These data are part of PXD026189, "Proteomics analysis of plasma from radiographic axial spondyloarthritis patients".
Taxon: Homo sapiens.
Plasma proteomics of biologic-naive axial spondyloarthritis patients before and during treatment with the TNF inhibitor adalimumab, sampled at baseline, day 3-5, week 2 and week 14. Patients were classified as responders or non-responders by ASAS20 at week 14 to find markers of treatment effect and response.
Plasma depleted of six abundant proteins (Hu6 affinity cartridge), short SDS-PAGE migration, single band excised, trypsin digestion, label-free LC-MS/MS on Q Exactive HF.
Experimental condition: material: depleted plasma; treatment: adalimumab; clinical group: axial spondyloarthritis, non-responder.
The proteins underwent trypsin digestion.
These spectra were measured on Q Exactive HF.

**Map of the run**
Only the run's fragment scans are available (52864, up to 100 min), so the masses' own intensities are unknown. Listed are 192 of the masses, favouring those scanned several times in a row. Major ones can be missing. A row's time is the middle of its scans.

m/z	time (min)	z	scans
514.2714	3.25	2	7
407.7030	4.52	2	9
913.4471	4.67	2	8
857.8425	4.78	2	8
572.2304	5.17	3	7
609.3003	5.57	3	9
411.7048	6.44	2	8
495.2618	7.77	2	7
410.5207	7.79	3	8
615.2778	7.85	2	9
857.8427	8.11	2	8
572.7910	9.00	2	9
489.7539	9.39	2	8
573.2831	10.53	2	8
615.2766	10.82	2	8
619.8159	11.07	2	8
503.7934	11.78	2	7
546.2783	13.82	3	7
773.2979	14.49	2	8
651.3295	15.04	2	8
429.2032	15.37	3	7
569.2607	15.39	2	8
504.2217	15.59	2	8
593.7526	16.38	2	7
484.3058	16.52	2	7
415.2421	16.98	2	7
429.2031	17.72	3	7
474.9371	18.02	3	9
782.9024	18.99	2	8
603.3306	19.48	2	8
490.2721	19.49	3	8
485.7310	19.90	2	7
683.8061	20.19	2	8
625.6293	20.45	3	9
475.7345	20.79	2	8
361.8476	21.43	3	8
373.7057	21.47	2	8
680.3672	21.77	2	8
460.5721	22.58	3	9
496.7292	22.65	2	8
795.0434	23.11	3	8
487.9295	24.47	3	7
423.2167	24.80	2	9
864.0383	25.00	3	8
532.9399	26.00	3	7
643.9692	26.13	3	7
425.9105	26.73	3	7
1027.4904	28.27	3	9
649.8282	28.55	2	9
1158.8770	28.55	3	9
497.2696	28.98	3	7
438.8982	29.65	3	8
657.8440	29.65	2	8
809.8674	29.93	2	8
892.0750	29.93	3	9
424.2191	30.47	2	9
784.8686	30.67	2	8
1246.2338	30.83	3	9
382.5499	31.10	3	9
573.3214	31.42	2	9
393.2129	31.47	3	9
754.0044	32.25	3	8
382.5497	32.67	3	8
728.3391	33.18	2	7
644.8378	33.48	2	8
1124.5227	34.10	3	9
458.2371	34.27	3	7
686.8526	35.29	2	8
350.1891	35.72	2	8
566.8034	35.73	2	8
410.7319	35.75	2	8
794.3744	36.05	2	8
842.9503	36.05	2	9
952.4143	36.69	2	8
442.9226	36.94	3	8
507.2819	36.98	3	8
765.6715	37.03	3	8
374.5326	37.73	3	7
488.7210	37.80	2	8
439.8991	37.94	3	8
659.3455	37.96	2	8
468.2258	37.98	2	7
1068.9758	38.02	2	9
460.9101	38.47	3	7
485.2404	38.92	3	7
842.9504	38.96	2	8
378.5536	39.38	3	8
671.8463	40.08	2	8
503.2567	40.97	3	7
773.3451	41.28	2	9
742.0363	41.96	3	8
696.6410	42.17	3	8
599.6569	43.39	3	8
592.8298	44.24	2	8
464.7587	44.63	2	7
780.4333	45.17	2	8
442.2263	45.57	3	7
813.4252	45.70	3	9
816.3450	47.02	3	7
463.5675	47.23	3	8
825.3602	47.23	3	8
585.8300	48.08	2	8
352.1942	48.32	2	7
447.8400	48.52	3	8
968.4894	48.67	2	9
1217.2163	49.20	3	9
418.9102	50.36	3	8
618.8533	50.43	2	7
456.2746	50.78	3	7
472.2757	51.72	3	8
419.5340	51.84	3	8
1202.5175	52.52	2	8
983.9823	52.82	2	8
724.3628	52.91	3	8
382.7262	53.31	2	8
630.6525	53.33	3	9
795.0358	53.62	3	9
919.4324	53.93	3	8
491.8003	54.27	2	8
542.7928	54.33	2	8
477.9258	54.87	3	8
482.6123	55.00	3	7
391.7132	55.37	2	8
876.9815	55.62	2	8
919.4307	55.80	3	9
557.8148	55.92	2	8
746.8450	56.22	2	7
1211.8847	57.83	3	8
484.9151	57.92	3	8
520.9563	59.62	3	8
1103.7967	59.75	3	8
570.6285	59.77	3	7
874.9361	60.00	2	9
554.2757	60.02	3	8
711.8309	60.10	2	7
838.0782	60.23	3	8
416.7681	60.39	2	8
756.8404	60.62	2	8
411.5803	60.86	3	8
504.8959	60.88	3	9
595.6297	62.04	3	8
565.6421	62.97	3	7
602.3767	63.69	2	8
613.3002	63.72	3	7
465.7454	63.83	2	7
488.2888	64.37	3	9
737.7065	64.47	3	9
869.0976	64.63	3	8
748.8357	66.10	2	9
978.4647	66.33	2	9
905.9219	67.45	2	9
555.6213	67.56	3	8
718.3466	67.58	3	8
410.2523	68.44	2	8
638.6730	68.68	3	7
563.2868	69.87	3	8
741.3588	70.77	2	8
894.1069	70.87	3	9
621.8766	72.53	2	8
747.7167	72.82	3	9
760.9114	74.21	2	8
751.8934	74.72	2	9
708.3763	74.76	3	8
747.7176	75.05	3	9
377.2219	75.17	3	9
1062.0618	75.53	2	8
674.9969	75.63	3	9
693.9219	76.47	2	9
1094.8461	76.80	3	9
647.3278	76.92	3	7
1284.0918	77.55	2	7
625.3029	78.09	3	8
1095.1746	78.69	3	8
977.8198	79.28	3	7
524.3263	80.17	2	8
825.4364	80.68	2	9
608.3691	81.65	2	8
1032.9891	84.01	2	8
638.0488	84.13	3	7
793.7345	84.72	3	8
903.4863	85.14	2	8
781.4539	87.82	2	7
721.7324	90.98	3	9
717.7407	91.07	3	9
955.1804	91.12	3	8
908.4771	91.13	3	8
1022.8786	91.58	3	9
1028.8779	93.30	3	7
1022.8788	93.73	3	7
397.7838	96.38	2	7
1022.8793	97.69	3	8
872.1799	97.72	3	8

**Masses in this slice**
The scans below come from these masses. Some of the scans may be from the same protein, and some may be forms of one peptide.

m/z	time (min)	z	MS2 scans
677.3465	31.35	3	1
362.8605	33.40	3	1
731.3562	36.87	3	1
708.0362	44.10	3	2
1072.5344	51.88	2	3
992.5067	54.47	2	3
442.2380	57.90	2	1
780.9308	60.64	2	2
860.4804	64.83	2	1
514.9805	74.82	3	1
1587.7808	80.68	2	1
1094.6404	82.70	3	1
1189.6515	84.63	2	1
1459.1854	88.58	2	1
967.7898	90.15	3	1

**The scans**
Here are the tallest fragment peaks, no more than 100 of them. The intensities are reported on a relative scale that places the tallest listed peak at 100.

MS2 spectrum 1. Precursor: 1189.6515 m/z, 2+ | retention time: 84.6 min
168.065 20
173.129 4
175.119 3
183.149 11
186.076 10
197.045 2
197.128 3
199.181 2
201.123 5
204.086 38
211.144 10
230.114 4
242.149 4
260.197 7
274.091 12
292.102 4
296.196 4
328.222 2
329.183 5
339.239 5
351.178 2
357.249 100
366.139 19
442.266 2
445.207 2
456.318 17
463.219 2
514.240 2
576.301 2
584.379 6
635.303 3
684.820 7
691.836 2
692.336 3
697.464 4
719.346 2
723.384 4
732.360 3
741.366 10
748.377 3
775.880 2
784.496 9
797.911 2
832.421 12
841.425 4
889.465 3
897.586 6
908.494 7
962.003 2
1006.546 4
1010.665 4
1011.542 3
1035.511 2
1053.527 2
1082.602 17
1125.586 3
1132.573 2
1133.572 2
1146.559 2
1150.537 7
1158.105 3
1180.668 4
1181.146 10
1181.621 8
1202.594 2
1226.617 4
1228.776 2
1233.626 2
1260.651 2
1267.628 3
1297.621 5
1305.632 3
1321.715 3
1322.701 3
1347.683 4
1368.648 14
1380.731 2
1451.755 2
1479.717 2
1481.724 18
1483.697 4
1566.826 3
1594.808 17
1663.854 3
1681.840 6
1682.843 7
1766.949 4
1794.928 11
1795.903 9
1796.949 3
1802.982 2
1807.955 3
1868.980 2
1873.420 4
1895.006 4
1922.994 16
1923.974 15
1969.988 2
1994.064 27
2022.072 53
Potential peptides:
#1 VDFTLSSERDFALLSLQVPLK	very strong, 99%
Protein: Complement C4-B (C4B, P0C0L5) (or a close relative)
Peak annotations:
m/z 357.249: y3
m/z 2022.072: b18
m/z 1994.064: a18
m/z 1481.724: b13
m/z 1082.602: y19^2+
m/z 1594.808: b14
m/z 456.318: y4
m/z 1922.994: b17
m/z 1368.648: b12
m/z 832.421: b15-H2O^2+
m/z 1794.928: b16
m/z 183.149: PL-CO internal
m/z 211.144: PL internal
m/z 1181.146: p-NH3^2+
m/z 741.366: b13^2+
m/z 784.496: y7
m/z 1150.537: b10
m/z 1682.843: b15 iso1
m/z 260.197: y2
m/z 684.820: b12^2+
m/z 1681.840: b15
m/z 897.586: y8
m/z 584.379: y5
m/z 329.183: SLQ internal
m/z 1297.621: b11
m/z 201.123: LS internal
m/z 339.239: y3-H2O
m/z 242.149: LQ internal
m/z 697.464: y6
m/z 1180.668: p-H2O^2+
m/z 841.425: b15^2+
m/z 173.129: LS-CO internal
m/z 1010.665: y9
m/z 1663.854: b15-H2O
m/z 1011.542: b18^2+
m/z 732.360: b7-H2O
m/z 889.465: b16-NH3^2+
m/z 197.128: VP internal
m/z 1566.826: a14
m/z 1228.776: y11
m/z 576.301: b5
m/z 445.207: b4-H2O
m/z 463.219: b4
m/z 797.911: b14^2+
m/z 442.266: LSLQ internal
m/z 962.003: b17^2+
m/z 1802.982: y16
m/z 1035.511: b9

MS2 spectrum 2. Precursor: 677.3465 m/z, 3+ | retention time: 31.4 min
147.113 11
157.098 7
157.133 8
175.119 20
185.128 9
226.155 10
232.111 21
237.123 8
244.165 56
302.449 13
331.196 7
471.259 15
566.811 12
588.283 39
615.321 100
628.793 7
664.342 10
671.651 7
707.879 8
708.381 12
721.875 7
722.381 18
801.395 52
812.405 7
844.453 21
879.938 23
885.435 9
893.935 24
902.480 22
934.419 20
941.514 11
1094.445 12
Potential peptides:
#1 GSVFLRNPSRN[Deamidated]NVPC[Carbamidomethyl]SPK	moderate, 80%
Protein: Complement C4-B (C4B, P0C0L5) (or a close relative), if the peptide is right
Peak annotations:
m/z 615.321: b11^2+
m/z 244.165: y2
m/z 801.395: y7
m/z 588.283: y5
m/z 893.935: b16^2+
m/z 147.113: y1
m/z 226.155: y2-H2O
m/z 157.098: y3-H2O^2+
m/z 331.196: y3
m/z 721.875: b13^2+

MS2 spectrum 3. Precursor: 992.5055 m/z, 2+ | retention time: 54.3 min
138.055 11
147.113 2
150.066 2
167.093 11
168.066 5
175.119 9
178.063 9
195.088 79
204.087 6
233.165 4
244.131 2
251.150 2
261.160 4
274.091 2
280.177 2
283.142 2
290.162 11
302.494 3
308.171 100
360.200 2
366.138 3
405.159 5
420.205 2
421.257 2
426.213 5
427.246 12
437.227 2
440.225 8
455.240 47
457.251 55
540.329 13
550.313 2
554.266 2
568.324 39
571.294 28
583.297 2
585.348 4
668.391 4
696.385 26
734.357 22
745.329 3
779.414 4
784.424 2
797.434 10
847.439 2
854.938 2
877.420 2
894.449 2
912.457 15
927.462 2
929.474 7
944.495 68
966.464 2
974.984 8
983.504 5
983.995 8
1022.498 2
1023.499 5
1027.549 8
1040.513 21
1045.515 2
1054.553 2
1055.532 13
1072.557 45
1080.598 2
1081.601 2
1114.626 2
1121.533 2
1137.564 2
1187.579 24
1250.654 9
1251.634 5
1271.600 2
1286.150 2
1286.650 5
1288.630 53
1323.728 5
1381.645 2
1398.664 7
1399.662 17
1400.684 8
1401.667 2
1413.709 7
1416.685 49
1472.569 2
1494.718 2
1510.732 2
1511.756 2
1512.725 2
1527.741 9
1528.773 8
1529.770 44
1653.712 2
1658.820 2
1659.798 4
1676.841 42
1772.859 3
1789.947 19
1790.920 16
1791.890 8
Potential peptides:
#1 GHLFLQTDQPIYNPGQR	very strong, 99%
Protein: Complement C4-B (C4B, P0C0L5) (or a close relative)
Peak annotations:
m/z 308.171: b3
m/z 195.088: b2
m/z 944.495: y8
m/z 457.251: y4
m/z 1288.630: y11
m/z 1416.685: y12
m/z 455.240: b4
m/z 1072.557: y9
m/z 1529.770: y13
m/z 1676.841: y14
m/z 568.324: b5
m/z 571.294: y5
m/z 696.385: b6
m/z 1187.579: y10
m/z 734.357: y6
m/z 1040.513: b9
m/z 1399.662: y12-NH3
m/z 912.457: b8
m/z 540.329: a5
m/z 1055.532: y9-NH3
m/z 427.246: a4
m/z 167.093: a2
m/z 290.162: b3-H2O
m/z 797.434: b7
m/z 1250.654: b11
m/z 175.119: y1
m/z 1791.890: b16-H2O
m/z 983.995: p-NH3^2+
m/z 440.225: y4-NH3
m/z 1413.709: b12
m/z 1398.664: y12-H2O
m/z 983.504: p-H2O^2+
m/z 1659.798: y14-NH3
m/z 233.165: LF-CO internal
m/z 779.414: b7-H2O
m/z 261.160: LF internal
m/z 668.391: a6
m/z 894.449: b8-H2O
m/z 280.177: a3
m/z 1137.564: b10
m/z 1022.498: b9-H2O
m/z 1271.600: y11-NH3
m/z 847.439: y7
m/z 554.266: y5-NH3
m/z 550.313: b5-H2O
m/z 1511.756: y13-H2O
m/z 437.227: b4-H2O
m/z 927.462: y8-NH3
m/z 1510.732: b13-NH3
m/z 1658.820: y14-H2O
m/z 251.150: HL internal
m/z 283.142: PGQ internal
m/z 360.200: y3

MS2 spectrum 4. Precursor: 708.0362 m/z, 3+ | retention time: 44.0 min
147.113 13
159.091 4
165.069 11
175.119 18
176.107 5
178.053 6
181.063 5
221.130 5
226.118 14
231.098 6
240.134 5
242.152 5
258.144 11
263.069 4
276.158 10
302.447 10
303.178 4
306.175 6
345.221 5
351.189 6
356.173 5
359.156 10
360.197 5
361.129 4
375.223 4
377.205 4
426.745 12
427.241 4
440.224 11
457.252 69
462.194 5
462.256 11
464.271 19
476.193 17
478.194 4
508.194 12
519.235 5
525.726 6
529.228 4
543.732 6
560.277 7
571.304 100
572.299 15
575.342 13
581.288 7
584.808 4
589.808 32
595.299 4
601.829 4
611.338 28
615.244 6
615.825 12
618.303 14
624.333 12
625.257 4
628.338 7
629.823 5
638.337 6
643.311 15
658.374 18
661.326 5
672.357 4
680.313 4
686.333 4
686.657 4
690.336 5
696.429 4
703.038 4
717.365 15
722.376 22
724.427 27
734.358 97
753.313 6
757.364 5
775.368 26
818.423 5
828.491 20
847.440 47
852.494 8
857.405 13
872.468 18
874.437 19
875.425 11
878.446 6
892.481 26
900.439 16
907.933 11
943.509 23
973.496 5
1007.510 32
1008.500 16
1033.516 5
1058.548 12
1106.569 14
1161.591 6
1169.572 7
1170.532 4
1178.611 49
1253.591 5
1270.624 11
Against scan 3, this peptide measures about 138.09 Da heavier. The peaks in common include that scan's y1, y3, y4, y5, y6 and y7. Shifted by that mass: that scan's b9 to 1178.611 (b10 here).
Potential peptides:
#1 RGHLFLQTD[Dehydrated]QPIYNPGQR	moderate, 80%
#2 RGHLFLQT[Dehydrated]DQPIYNPGQR	very weak, 5%
The site of the modification is ambiguous.
Protein: Complement C4-B (C4B, P0C0L5) (or a close relative)
Peak annotations (best match):
m/z 571.304: y5
m/z 734.358: y6
m/z 457.252: y4
m/z 1178.611: b10
m/z 847.440: y7
m/z 589.808: b10^2+
m/z 611.338: b5
m/z 724.427: b6
m/z 464.271: b4
m/z 175.119: y1
m/z 226.118: QP internal
m/z 426.745: b7^2+
m/z 440.224: y4-NH3
m/z 1270.624: y11
m/z 852.494: b7
m/z 1169.572: y10
m/z 581.288: b10-NH3^2+
m/z 351.189: b3
m/z 306.175: b5^2+
m/z 638.337: b11^2+
m/z 1161.591: b10-NH3
m/z 242.152: LQ internal
m/z 1033.516: b9-NH3
m/z 629.823: b11-NH3^2+
m/z 1253.591: y11-NH3
m/z 360.197: y3
m/z 696.429: a6
m/z 303.178: y2

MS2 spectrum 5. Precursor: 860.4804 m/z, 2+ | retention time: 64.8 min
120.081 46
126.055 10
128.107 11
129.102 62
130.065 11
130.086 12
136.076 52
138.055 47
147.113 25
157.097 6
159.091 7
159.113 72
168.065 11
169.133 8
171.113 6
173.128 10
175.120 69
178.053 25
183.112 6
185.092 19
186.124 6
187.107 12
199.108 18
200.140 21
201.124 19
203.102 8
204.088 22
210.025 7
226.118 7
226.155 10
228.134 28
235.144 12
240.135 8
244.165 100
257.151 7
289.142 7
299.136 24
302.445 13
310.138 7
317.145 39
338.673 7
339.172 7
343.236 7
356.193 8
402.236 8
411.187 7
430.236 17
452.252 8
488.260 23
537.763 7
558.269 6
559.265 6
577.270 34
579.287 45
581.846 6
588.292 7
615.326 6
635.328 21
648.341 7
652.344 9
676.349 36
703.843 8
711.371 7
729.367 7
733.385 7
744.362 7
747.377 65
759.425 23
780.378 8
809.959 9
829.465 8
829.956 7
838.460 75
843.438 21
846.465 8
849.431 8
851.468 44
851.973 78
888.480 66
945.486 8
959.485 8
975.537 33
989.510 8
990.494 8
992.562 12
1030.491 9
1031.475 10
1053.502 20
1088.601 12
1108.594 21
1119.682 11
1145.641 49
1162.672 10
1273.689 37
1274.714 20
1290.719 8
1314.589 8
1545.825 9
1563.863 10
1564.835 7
Potential peptides:
#1 TTNIQGINLLFSSRR	very strong, 99%
Protein: Complement C4-B (C4B, P0C0L5) (or a close relative)
Peak annotations:
m/z 851.973: p-NH3^2+
m/z 175.120: y1
m/z 1145.641: y10-NH3
m/z 120.081: imm F
m/z 851.468: p-H2O^2+
m/z 317.145: b3
m/z 1273.689: y11-NH3
m/z 975.537: y8-NH3
m/z 299.136: b3-H2O
m/z 759.425: y13^2+
m/z 488.260: y4-NH3
m/z 635.328: y5-NH3
m/z 185.092: b2-H2O
m/z 430.236: b4
m/z 992.562: y8
m/z 1088.601: y9-NH3
m/z 1162.672: y10
m/z 809.959: y14^2+
m/z 652.344: y5
m/z 1545.825: b14
m/z 203.102: b2
m/z 356.193: NIQ internal
m/z 1290.719: y11
m/z 402.236: a4
m/z 711.371: b7-NH3
m/z 581.846: y10^2+

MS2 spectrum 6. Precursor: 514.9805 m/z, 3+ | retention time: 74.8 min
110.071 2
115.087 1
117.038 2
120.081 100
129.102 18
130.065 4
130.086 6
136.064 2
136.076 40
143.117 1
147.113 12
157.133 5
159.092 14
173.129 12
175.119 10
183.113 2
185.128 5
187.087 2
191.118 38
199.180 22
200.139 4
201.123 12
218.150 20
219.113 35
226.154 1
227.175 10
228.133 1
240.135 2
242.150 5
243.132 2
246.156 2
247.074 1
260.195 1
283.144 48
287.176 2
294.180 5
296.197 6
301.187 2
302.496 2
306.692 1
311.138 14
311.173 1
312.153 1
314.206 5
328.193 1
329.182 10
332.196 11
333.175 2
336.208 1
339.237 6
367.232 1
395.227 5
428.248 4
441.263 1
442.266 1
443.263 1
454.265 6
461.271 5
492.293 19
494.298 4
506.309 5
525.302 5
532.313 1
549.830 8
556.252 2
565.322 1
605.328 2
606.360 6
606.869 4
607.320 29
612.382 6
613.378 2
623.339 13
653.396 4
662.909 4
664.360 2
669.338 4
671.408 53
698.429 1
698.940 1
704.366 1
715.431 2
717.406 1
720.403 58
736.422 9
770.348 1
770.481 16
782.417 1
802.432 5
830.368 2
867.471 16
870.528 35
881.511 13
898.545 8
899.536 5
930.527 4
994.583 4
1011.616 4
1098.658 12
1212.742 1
Potential peptides:
#1 FALLSLQVPLKDAK	very strong, 99%
Protein: Complement C4-B (C4B, P0C0L5) (or a close relative)
Peak annotations:
m/z 120.081: imm F
m/z 671.408: y6
m/z 191.118: a2
m/z 219.113: b2
m/z 199.180: LL-CO internal
m/z 218.150: y2
m/z 129.102: y1-H2O
m/z 770.481: y7
m/z 881.511: y8-NH3
m/z 201.123: y2-NH3
m/z 147.113: y1
m/z 1098.658: y10
m/z 332.196: b3
m/z 329.182: SLQ internal
m/z 227.175: LL internal
m/z 549.830: y10^2+
m/z 898.545: y8
m/z 454.265: PLKD internal
m/z 130.086: y1-NH3
m/z 296.197: LLS-H2O internal
m/z 339.237: PLK internal
m/z 525.302: PLKDA internal
m/z 461.271: y4
m/z 185.128: AL internal
m/z 242.150: LQ internal
m/z 506.309: y9^2+
m/z 314.206: LLS internal
m/z 157.133: AL-CO internal
m/z 200.139: y2-H2O
m/z 994.583: y9-NH3
m/z 662.909: y12^2+
m/z 1011.616: y9
m/z 653.396: y6-H2O
m/z 428.248: SLQV internal
m/z 333.175: y3
m/z 442.266: LSLQ internal
m/z 443.263: y4-H2O
m/z 228.133: QV internal
m/z 532.313: b5
m/z 441.263: y8-NH3^2+
m/z 698.429: y13^2+
m/z 336.208: y6^2+
m/z 311.173: SLQ-H2O internal

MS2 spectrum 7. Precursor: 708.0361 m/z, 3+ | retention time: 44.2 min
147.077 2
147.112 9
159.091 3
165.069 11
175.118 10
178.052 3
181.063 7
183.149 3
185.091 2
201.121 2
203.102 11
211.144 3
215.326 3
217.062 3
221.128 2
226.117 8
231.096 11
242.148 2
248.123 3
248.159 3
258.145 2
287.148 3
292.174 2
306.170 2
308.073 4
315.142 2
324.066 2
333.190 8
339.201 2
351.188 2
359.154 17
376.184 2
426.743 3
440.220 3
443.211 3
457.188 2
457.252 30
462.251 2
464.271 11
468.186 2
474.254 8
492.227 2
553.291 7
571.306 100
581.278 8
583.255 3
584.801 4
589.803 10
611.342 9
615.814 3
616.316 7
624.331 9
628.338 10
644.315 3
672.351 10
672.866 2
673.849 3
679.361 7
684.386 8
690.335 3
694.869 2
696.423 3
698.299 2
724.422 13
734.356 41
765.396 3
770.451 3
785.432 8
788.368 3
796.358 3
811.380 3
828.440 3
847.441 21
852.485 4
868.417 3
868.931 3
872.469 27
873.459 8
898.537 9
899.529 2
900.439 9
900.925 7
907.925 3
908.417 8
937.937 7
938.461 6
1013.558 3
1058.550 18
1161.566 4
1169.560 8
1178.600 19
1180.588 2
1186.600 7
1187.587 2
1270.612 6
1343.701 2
Against scan 3, this peptide measures about 138.09 Da heavier. Recurring here: scan 3's y1, y4, y6 and y7. Moved by the same mass: that scan's b9 to 1178.600 (b10 here).
Potential peptides:
#1 RGHLFLQTD[Dehydrated]QPIYNPGQR	moderate, 70%
#2 RGHLFLQT[Dehydrated]DQPIYNPGQR	very weak, 15%
The site of the modification is ambiguous.
Protein: Complement C4-B (C4B, P0C0L5) (or a close relative)
Peak annotations (best match):
m/z 734.356: y6
m/z 457.252: y4
m/z 847.441: y7
m/z 1178.600: b10
m/z 724.422: b6
m/z 464.271: b4
m/z 589.803: b10^2+
m/z 175.118: y1
m/z 611.342: b5
m/z 226.117: QP internal
m/z 1169.560: y10
m/z 1270.612: y11
m/z 1161.566: b10-NH3
m/z 852.485: b7
m/z 696.423: a6
m/z 426.743: b7^2+
m/z 211.144: PI internal
m/z 183.149: PI-CO internal
m/z 440.220: y4-NH3
m/z 351.188: b3
m/z 694.869: b12^2+
m/z 306.170: b5^2+
m/z 242.148: LQ internal
m/z 339.201: QPI internal

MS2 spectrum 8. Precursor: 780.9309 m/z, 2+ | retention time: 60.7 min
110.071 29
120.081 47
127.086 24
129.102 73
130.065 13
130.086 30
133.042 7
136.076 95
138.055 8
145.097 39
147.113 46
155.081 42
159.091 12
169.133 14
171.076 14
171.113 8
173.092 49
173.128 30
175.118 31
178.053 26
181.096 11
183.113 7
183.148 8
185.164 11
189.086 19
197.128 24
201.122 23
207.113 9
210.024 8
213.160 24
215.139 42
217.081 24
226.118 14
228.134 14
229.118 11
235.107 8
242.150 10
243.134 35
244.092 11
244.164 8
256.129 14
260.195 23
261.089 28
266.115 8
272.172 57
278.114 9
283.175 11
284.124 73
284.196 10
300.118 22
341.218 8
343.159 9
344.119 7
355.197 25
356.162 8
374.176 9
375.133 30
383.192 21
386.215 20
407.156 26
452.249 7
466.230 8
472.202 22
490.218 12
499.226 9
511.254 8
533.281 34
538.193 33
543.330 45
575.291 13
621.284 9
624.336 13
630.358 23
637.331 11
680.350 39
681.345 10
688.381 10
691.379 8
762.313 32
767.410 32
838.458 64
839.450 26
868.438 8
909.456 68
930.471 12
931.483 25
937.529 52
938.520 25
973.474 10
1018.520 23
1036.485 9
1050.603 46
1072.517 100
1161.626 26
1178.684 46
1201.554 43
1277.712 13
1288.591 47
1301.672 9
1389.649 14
Potential peptides:
#1 GPEVQLVAHSPWLK	very strong, 99%
Protein: Complement C4-B (C4B, P0C0L5) (or a close relative)
Peak annotations:
m/z 284.124: b3
m/z 129.102: y1-H2O
m/z 838.458: y7
m/z 937.529: y8
m/z 147.113: y1
m/z 1050.603: y9
m/z 1178.684: y10
m/z 543.330: y4
m/z 155.081: b2
m/z 767.410: y6
m/z 130.086: y1-NH3
m/z 110.071: imm H
m/z 1161.626: y10-NH3
m/z 355.197: a4
m/z 931.483: b9
m/z 127.086: a2
m/z 630.358: y5
m/z 260.195: y2
m/z 1018.520: b10
m/z 383.192: b4
m/z 256.129: a3
m/z 1277.712: y11
m/z 624.336: b6
m/z 159.091: imm W
m/z 284.196: LVA internal
m/z 1301.672: b12
m/z 511.254: b5
m/z 266.115: b3-H2O
m/z 341.218: VQL internal
Apparently also in the isolation window: TATSEYQTFFNPR (2+, m/z 781.37): b2 173.092, y1 175.118, y2 272.172, y3 386.215, y4 533.281, y5 680.350, y7 909.456, y8 1072.517, y9 1201.554, y10 1288.591, y11 1389.649

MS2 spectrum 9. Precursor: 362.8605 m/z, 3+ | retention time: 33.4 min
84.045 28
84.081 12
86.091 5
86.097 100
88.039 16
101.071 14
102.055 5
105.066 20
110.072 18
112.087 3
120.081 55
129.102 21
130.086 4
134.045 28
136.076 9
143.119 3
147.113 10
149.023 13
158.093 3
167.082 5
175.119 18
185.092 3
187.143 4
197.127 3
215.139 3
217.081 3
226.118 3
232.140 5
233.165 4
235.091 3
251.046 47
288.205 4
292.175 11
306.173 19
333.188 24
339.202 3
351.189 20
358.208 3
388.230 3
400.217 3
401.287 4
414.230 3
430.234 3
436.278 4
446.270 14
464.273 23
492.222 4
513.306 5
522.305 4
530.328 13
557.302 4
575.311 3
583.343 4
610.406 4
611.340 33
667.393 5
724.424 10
Potential peptides:
#1 RGHLFLQTD	very strong, 99%
Protein: Complement C4-B (C4B, P0C0L5) (or a close relative)
Peak annotations:
m/z 86.097: imm L/I
m/z 120.081: imm F
m/z 611.340: b5
m/z 134.045: y1
m/z 84.045: imm Q-NH3
m/z 464.273: b4
m/z 351.189: b3
m/z 306.173: b5^2+
m/z 110.072: imm H
m/z 88.039: imm D
m/z 101.071: imm Q
m/z 724.424: b6
m/z 436.278: a4
m/z 583.343: a5
m/z 235.091: y2
m/z 217.081: y2-H2O
m/z 112.087: imm R-NH3

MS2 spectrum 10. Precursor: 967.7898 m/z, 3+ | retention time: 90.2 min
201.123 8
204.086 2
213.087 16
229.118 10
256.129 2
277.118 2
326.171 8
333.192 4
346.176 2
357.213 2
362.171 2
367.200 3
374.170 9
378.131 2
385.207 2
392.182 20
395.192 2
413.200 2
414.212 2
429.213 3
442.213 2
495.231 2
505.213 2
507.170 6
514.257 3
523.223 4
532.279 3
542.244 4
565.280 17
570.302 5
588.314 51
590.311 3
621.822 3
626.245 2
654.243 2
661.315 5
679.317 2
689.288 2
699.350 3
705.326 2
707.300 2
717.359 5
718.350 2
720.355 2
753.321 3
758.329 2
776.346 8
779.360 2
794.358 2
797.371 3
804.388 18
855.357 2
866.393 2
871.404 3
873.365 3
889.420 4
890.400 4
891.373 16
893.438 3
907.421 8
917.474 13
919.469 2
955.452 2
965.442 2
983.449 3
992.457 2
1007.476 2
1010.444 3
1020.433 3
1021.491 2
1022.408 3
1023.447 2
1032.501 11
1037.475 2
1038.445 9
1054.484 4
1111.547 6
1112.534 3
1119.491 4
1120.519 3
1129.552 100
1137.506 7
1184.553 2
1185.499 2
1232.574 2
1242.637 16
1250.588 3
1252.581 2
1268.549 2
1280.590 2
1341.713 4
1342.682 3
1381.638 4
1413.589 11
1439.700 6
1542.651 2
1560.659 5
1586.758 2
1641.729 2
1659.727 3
Potential peptides:
#1 EVYMPSSIFQ[Deamidated]DDFVIPDISEPGTWK	strong, 90%
Protein: Complement C4-B (C4B, P0C0L5) (or a close relative)
Peak annotations:
m/z 1129.552: y10
m/z 588.314: y5
m/z 392.182: b3
m/z 804.388: y7
m/z 565.280: y10^2+
m/z 1242.637: y11
m/z 213.087: PD internal
m/z 917.474: y8
m/z 1032.501: y9
m/z 1413.589: b12
m/z 229.118: b2
m/z 374.170: b3-H2O
m/z 907.421: b8
m/z 326.171: IPD internal
m/z 201.123: a2
m/z 1111.547: y10-H2O
m/z 507.170: FQ[Deamidated]DD internal
m/z 661.315: PSSIFQ[Deamidated] internal
m/z 717.359: y6
m/z 1560.659: b13
m/z 570.302: y5-H2O
m/z 523.223: b4
m/z 542.244: PDISE internal
m/z 1341.713: y12
m/z 889.420: b8-H2O
m/z 1054.484: b9
m/z 333.192: y2
m/z 699.350: y6-H2O
m/z 1112.534: y10-NH3
m/z 532.279: PSSIF internal
m/z 621.822: y11^2+
m/z 1659.727: b14
m/z 385.207: PSSI internal
m/z 505.213: b4-H2O
m/z 1542.651: b13-H2O
m/z 413.200: PDIS internal
m/z 277.118: FQ[Deamidated] internal
m/z 362.171: DFV internal
m/z 378.131: DDF internal
m/z 495.231: a4
m/z 256.129: PGT internal
m/z 1641.729: b14-H2O

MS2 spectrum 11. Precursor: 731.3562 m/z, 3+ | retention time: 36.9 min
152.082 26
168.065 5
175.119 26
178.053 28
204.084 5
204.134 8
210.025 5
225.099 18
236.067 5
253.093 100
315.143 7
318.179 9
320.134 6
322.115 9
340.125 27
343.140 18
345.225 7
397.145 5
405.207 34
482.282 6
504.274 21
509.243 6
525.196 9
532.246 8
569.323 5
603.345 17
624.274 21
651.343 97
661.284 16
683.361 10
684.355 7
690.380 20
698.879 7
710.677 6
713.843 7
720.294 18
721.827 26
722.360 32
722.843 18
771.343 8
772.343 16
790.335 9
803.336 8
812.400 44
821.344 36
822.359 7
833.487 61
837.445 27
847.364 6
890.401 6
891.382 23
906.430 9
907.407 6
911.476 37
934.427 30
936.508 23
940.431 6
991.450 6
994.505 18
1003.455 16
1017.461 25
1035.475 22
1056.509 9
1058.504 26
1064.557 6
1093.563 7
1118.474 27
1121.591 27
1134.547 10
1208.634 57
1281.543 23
Potential peptides:
#1 M[Dioxidation]RPSTDTITVM[Oxidation]VENSHGLR	strong, 85%
Protein: Complement C4-B (C4B, P0C0L5) (or a close relative)
Peak annotations:
m/z 812.400: y7
m/z 911.476: y8
m/z 821.344: b7
m/z 934.427: b8
m/z 175.119: y1
m/z 1058.504: y9
m/z 1017.461: b9-H2O
m/z 1035.475: b9
m/z 720.294: b6
m/z 994.505: y9-CH4SO
m/z 1134.547: b10
m/z 683.361: y6
m/z 906.430: a8
m/z 803.336: b7-H2O
m/z 345.225: y3
m/z 509.243: b9-H2O^2+
m/z 320.134: b2
m/z 847.364: b15-NH3^2+
m/z 482.282: y4
m/z 569.323: y5

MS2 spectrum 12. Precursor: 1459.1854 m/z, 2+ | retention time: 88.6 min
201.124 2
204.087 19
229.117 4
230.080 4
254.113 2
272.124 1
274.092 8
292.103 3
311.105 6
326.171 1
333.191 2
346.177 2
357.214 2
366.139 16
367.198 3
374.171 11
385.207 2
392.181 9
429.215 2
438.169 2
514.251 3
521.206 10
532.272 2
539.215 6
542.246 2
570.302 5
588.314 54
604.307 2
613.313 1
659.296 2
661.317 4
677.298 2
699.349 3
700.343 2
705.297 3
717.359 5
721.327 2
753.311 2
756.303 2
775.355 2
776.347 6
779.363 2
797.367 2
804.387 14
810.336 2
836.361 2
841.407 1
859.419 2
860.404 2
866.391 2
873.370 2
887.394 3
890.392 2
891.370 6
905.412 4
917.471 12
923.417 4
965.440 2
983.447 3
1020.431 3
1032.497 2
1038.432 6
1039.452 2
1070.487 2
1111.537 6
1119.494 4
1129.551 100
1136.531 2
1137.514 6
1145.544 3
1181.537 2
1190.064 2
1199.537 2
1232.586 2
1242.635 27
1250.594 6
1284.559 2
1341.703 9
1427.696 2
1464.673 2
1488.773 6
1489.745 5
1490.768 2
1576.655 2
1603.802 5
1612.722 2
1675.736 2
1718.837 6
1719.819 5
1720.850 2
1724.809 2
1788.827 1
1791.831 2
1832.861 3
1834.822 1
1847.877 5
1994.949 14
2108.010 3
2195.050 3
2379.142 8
Against scan 10, this peptide measures about 16.01 Da heavier. The peaks in common include scan 10's y5, y6, y7, y8, y9, y10, y11 and y12. Shifted by that mass: scan 10's b8 to 923.417, b9 to 1070.487, b13 to 1576.655, b14 to 1675.736.
Potential peptides:
#1 EVYM[Oxidation]PSSIFQ[Deamidated]DDFVIPDISEPGTWK	very strong, 98%
Protein: Complement C4-B (C4B, P0C0L5) (or a close relative)
Peak annotations:
m/z 1129.551: y10
m/z 588.314: y5
m/z 1242.635: y11
m/z 804.387: y7
m/z 1994.949: y17
m/z 917.471: y8
m/z 374.171: b3-H2O
m/z 521.206: b4-H2O
m/z 392.181: b3
m/z 1341.703: y12
m/z 2379.142: y21
m/z 1488.773: y13
m/z 311.105: YM[Oxidation] internal
m/z 1111.537: y10-H2O
m/z 539.215: b4
m/z 1718.837: y15
m/z 1847.877: y16
m/z 717.359: y6
m/z 1603.802: y14
m/z 570.302: y5-H2O
m/z 229.117: b2
m/z 661.317: PSSIFQ[Deamidated] internal
m/z 905.412: b8-H2O
m/z 923.417: b8
m/z 699.349: y6-H2O
m/z 705.297: b6-H2O
m/z 2108.010: y18
m/z 2195.050: y19
m/z 201.124: a2
m/z 333.191: y2
m/z 385.207: PSSI internal
m/z 1576.655: b13
m/z 810.336: b7
m/z 542.246: PDISE internal
m/z 1724.809: b15-CH4SO
m/z 1675.736: b14
m/z 1032.497: y9
m/z 859.419: b8-CH4SO
m/z 1070.487: b9
m/z 1199.537: b10
m/z 254.113: PSS-H2O internal
m/z 1190.064: y21^2+
m/z 326.171: IPD internal
m/z 272.124: PSS internal

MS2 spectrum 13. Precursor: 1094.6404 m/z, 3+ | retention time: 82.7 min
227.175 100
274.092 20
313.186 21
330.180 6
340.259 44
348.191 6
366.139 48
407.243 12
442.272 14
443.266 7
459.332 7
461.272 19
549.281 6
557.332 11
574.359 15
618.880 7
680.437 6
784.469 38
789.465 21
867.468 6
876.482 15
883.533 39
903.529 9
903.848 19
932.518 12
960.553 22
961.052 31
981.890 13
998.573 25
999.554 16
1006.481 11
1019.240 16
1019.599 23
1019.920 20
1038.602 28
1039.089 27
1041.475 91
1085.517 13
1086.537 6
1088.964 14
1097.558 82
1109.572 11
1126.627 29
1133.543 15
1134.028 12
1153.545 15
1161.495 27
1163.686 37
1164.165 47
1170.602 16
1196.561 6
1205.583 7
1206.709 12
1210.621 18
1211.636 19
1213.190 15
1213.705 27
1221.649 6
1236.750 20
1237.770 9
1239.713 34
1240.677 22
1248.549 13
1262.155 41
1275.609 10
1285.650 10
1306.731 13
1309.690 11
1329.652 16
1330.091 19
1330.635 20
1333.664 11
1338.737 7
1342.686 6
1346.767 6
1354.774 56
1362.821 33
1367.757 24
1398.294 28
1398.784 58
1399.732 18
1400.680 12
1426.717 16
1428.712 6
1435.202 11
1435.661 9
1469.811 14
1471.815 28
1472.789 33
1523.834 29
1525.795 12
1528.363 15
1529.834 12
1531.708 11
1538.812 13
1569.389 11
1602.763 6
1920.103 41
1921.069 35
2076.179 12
Potential peptides:
#1 LLLFSPSVVHLGVPLSVGVQLQDVPRGQ[Deamidated]VVK	strong, 90%
Protein: Complement C4-B (C4B, P0C0L5) (or a close relative)
Peak annotations:
m/z 227.175: b2
m/z 1398.784: y27^2+ iso1
m/z 1354.774: y26^2+
m/z 340.259: b3
m/z 1920.103: y18
m/z 883.533: y8
m/z 784.469: y7
m/z 1163.686: y22^2+
m/z 1239.713: y11
m/z 1362.821: b13
m/z 961.052: y18^2+ iso1
m/z 1523.834: y14
m/z 1126.627: y10
m/z 1398.294: y27^2+
m/z 1471.815: y28^2+
m/z 1038.602: y20^2+
m/z 998.573: y9
m/z 1367.757: y12
m/z 960.553: y18^2+
m/z 1213.190: y23^2+
m/z 1528.363: y29^2+
m/z 574.359: b5
m/z 1088.964: p-NH3^3+
m/z 442.272: y8^2+
m/z 1206.709: b11
m/z 2076.179: y20
m/z 407.243: VHLG internal
m/z 348.191: LFS internal
m/z 330.180: LFS-H2O internal

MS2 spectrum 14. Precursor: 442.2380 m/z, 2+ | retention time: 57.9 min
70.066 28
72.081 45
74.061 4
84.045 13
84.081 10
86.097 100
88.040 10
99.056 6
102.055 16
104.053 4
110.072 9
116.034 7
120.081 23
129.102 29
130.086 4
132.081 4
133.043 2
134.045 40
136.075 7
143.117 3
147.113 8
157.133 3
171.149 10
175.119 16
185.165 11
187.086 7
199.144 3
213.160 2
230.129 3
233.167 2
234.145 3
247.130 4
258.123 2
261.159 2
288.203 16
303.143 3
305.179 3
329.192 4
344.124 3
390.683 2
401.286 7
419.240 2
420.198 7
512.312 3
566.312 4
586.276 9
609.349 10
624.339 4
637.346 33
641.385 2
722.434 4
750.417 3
Potential peptides:
#1 YRVFALD	strong, 85%
Protein: Complement C4-B (C4B, P0C0L5) (or a close relative)
Peak annotations:
m/z 86.097: imm L/I
m/z 72.081: imm V
m/z 134.045: y1
m/z 637.346: b5
m/z 120.081: imm F
m/z 609.349: a5
m/z 88.040: imm D
m/z 136.075: imm Y
m/z 116.034: y1-H2O
m/z 247.130: y2
m/z 566.312: b4
m/z 303.143: b2-NH3
m/z 419.240: b3

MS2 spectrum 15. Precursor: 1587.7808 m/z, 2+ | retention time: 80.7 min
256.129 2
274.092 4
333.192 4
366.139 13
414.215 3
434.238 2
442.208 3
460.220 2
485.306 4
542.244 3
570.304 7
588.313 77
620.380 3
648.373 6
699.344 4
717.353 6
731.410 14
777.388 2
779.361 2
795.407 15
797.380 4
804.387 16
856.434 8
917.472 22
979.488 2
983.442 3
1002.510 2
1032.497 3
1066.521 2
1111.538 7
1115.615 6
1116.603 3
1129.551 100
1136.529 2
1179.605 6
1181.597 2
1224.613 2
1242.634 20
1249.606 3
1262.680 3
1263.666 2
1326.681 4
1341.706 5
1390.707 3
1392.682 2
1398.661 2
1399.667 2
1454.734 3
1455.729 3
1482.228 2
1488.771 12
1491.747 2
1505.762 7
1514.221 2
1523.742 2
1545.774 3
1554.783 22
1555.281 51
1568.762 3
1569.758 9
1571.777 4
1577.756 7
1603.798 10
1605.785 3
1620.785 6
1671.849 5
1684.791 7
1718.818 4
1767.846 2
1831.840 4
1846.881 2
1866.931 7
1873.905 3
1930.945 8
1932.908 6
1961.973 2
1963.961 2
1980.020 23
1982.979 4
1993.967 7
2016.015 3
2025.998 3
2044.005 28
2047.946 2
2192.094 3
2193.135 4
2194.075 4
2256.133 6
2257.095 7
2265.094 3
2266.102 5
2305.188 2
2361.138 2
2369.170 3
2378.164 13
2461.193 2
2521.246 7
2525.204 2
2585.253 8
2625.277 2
Potential peptides:
#1 KKEVYM[Oxidation]PSSIFQDDFVIPDISEPGTWK picked at isotope +2	very strong, 99%
Protein: Complement C4-B (C4B, P0C0L5) (or a close relative)
Peak annotations:
m/z 1129.551: y10
m/z 588.313: y5
m/z 1555.281: p-CH4SO^2+ iso1
m/z 2044.005: b17
m/z 1980.020: b17-CH4SO
m/z 917.472: y8
m/z 1554.783: p-CH4SO^2+
m/z 1242.634: y11
m/z 804.387: y7
m/z 795.407: b6
m/z 731.410: b6-CH4SO
m/z 2378.164: y21
m/z 1488.771: y13
m/z 1603.798: y14
m/z 1569.758: b13
m/z 2585.253: b22
m/z 1866.931: b16-CH4SO
m/z 1684.791: b14
m/z 1993.967: y17
m/z 1505.762: b13-CH4SO
m/z 2521.246: b22-CH4SO
m/z 1111.538: y10-H2O
m/z 570.304: y5-H2O
m/z 648.373: b5
m/z 1115.615: b10-CH4SO
m/z 1179.605: b10
m/z 1620.785: b14-CH4SO
m/z 717.353: y6
m/z 1341.706: y12
m/z 2194.075: y19
m/z 485.306: b4
m/z 1718.818: y15
m/z 333.192: y2
m/z 1831.840: b15
m/z 1326.681: b11
m/z 699.344: y6-H2O
m/z 2192.094: b19-CH4SO
m/z 1032.497: y9
m/z 1455.729: b12 iso1
m/z 2025.998: b17-H2O
m/z 442.208: PGTW internal
m/z 1454.734: b12
m/z 620.380: a5
m/z 542.244: PDISE internal
m/z 1262.680: b11-CH4SO
m/z 2016.015: a17
m/z 2369.170: b20
m/z 1767.846: b15-CH4SO
m/z 1846.881: y16
m/z 777.388: b6-H2O
m/z 979.488: b8
m/z 1514.221: y26-NH3^2+
m/z 2361.138: y21-NH3
m/z 1066.521: b9
m/z 2525.204: y22
m/z 1224.613: y11-H2O
m/z 434.238: y3
m/z 2461.193: y22-CH4SO
m/z 256.129: PGT internal

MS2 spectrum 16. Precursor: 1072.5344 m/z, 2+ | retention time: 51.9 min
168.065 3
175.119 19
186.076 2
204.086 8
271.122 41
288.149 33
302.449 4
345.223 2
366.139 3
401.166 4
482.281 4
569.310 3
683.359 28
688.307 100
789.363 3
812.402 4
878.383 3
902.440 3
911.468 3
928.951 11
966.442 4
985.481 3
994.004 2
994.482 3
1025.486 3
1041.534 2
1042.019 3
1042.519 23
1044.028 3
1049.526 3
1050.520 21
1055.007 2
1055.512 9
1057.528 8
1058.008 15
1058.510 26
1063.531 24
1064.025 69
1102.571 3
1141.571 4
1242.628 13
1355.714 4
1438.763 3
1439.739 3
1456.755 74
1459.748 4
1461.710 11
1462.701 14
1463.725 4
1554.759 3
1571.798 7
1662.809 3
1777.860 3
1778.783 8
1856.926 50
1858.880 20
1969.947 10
Against scan 11, this peptide measures about 47.99 Da lighter. Recurring here: that scan's y1, y3, y4, y5, y6, y7 and y8.
Potential peptides:
#1 MRPSTDTITVMVENSHGLR	very strong, 99%
Protein: Complement C4-B (C4B, P0C0L5) (or a close relative)
Peak annotations:
m/z 688.307: b6
m/z 1456.755: y13
m/z 1064.025: p-NH3^2+
m/z 1856.926: y17
m/z 271.122: b2-NH3
m/z 288.149: b2
m/z 683.359: y6
m/z 1063.531: p-H2O^2+
m/z 1042.519: y9
m/z 175.119: y1
m/z 1462.701: b13 iso1
m/z 1242.628: y11
m/z 1461.710: b13
m/z 928.951: b17^2+
m/z 1969.947: b18
m/z 1571.798: y14
m/z 401.166: PSTD internal
m/z 482.281: y4
m/z 1141.571: y10
m/z 1355.714: y12
m/z 812.402: y7
m/z 1662.809: b15
m/z 911.468: y8
m/z 1102.571: b10
m/z 1025.486: y9-NH3
m/z 985.481: b18^2+
m/z 1439.739: y13-NH3
m/z 1554.759: y14-NH3
m/z 1438.763: y13-H2O
m/z 569.310: y5
m/z 789.363: b7
m/z 902.440: b8
m/z 345.223: y3

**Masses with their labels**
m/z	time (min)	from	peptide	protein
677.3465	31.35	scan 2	GSVFLRNPSRN[Deamidated]NVPC[Carbamidomethyl]SPK (uncertain)	C4B (or a close relative), if the peptide is right
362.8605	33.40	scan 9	RGHLFLQTD	C4B (or a close relative)
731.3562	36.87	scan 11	M[Dioxidation]RPSTDTITVM[Oxidation]VENSHGLR	C4B (or a close relative)
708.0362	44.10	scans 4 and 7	RGHLFLQTD[Dehydrated]QPIYNPGQR (site uncertain)	C4B (or a close relative)
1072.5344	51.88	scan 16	MRPSTDTITVMVENSHGLR	C4B (or a close relative)
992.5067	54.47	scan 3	GHLFLQTDQPIYNPGQR	C4B (or a close relative)
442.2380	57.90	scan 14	YRVFALD	C4B (or a close relative)
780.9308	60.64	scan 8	GPEVQLVAHSPWLK	C4B (or a close relative)
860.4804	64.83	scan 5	TTNIQGINLLFSSRR	C4B (or a close relative)
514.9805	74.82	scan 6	FALLSLQVPLKDAK	C4B (or a close relative)
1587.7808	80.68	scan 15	KKEVYM[Oxidation]PSSIFQDDFVIPDISEPGTWK picked at isotope +2	C4B (or a close relative)
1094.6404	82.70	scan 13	LLLFSPSVVHLGVPLSVGVQLQDVPRGQ[Deamidated]VVK	C4B (or a close relative)
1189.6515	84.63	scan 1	VDFTLSSERDFALLSLQVPLK	C4B (or a close relative)
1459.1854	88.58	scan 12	EVYM[Oxidation]PSSIFQ[Deamidated]DDFVIPDISEPGTWK	C4B (or a close relative)
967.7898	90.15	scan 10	EVYMPSSIFQ[Deamidated]DDFVIPDISEPGTWK	C4B (or a close relative)

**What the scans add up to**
- Scans 1, 3, 4, 5, 6, 7, 8, 9, 10, 11, 12, 13, 14, 15 and 16: 12 peptides of Complement C4-B (C4B, P0C0L5). These scans cover residues 23-53, 72-95, 105-118, 124-155, 158-164, 167-185 and 188-214 of its 1744 residues. Each could also come from a close relative. Scan 2 may belong here too.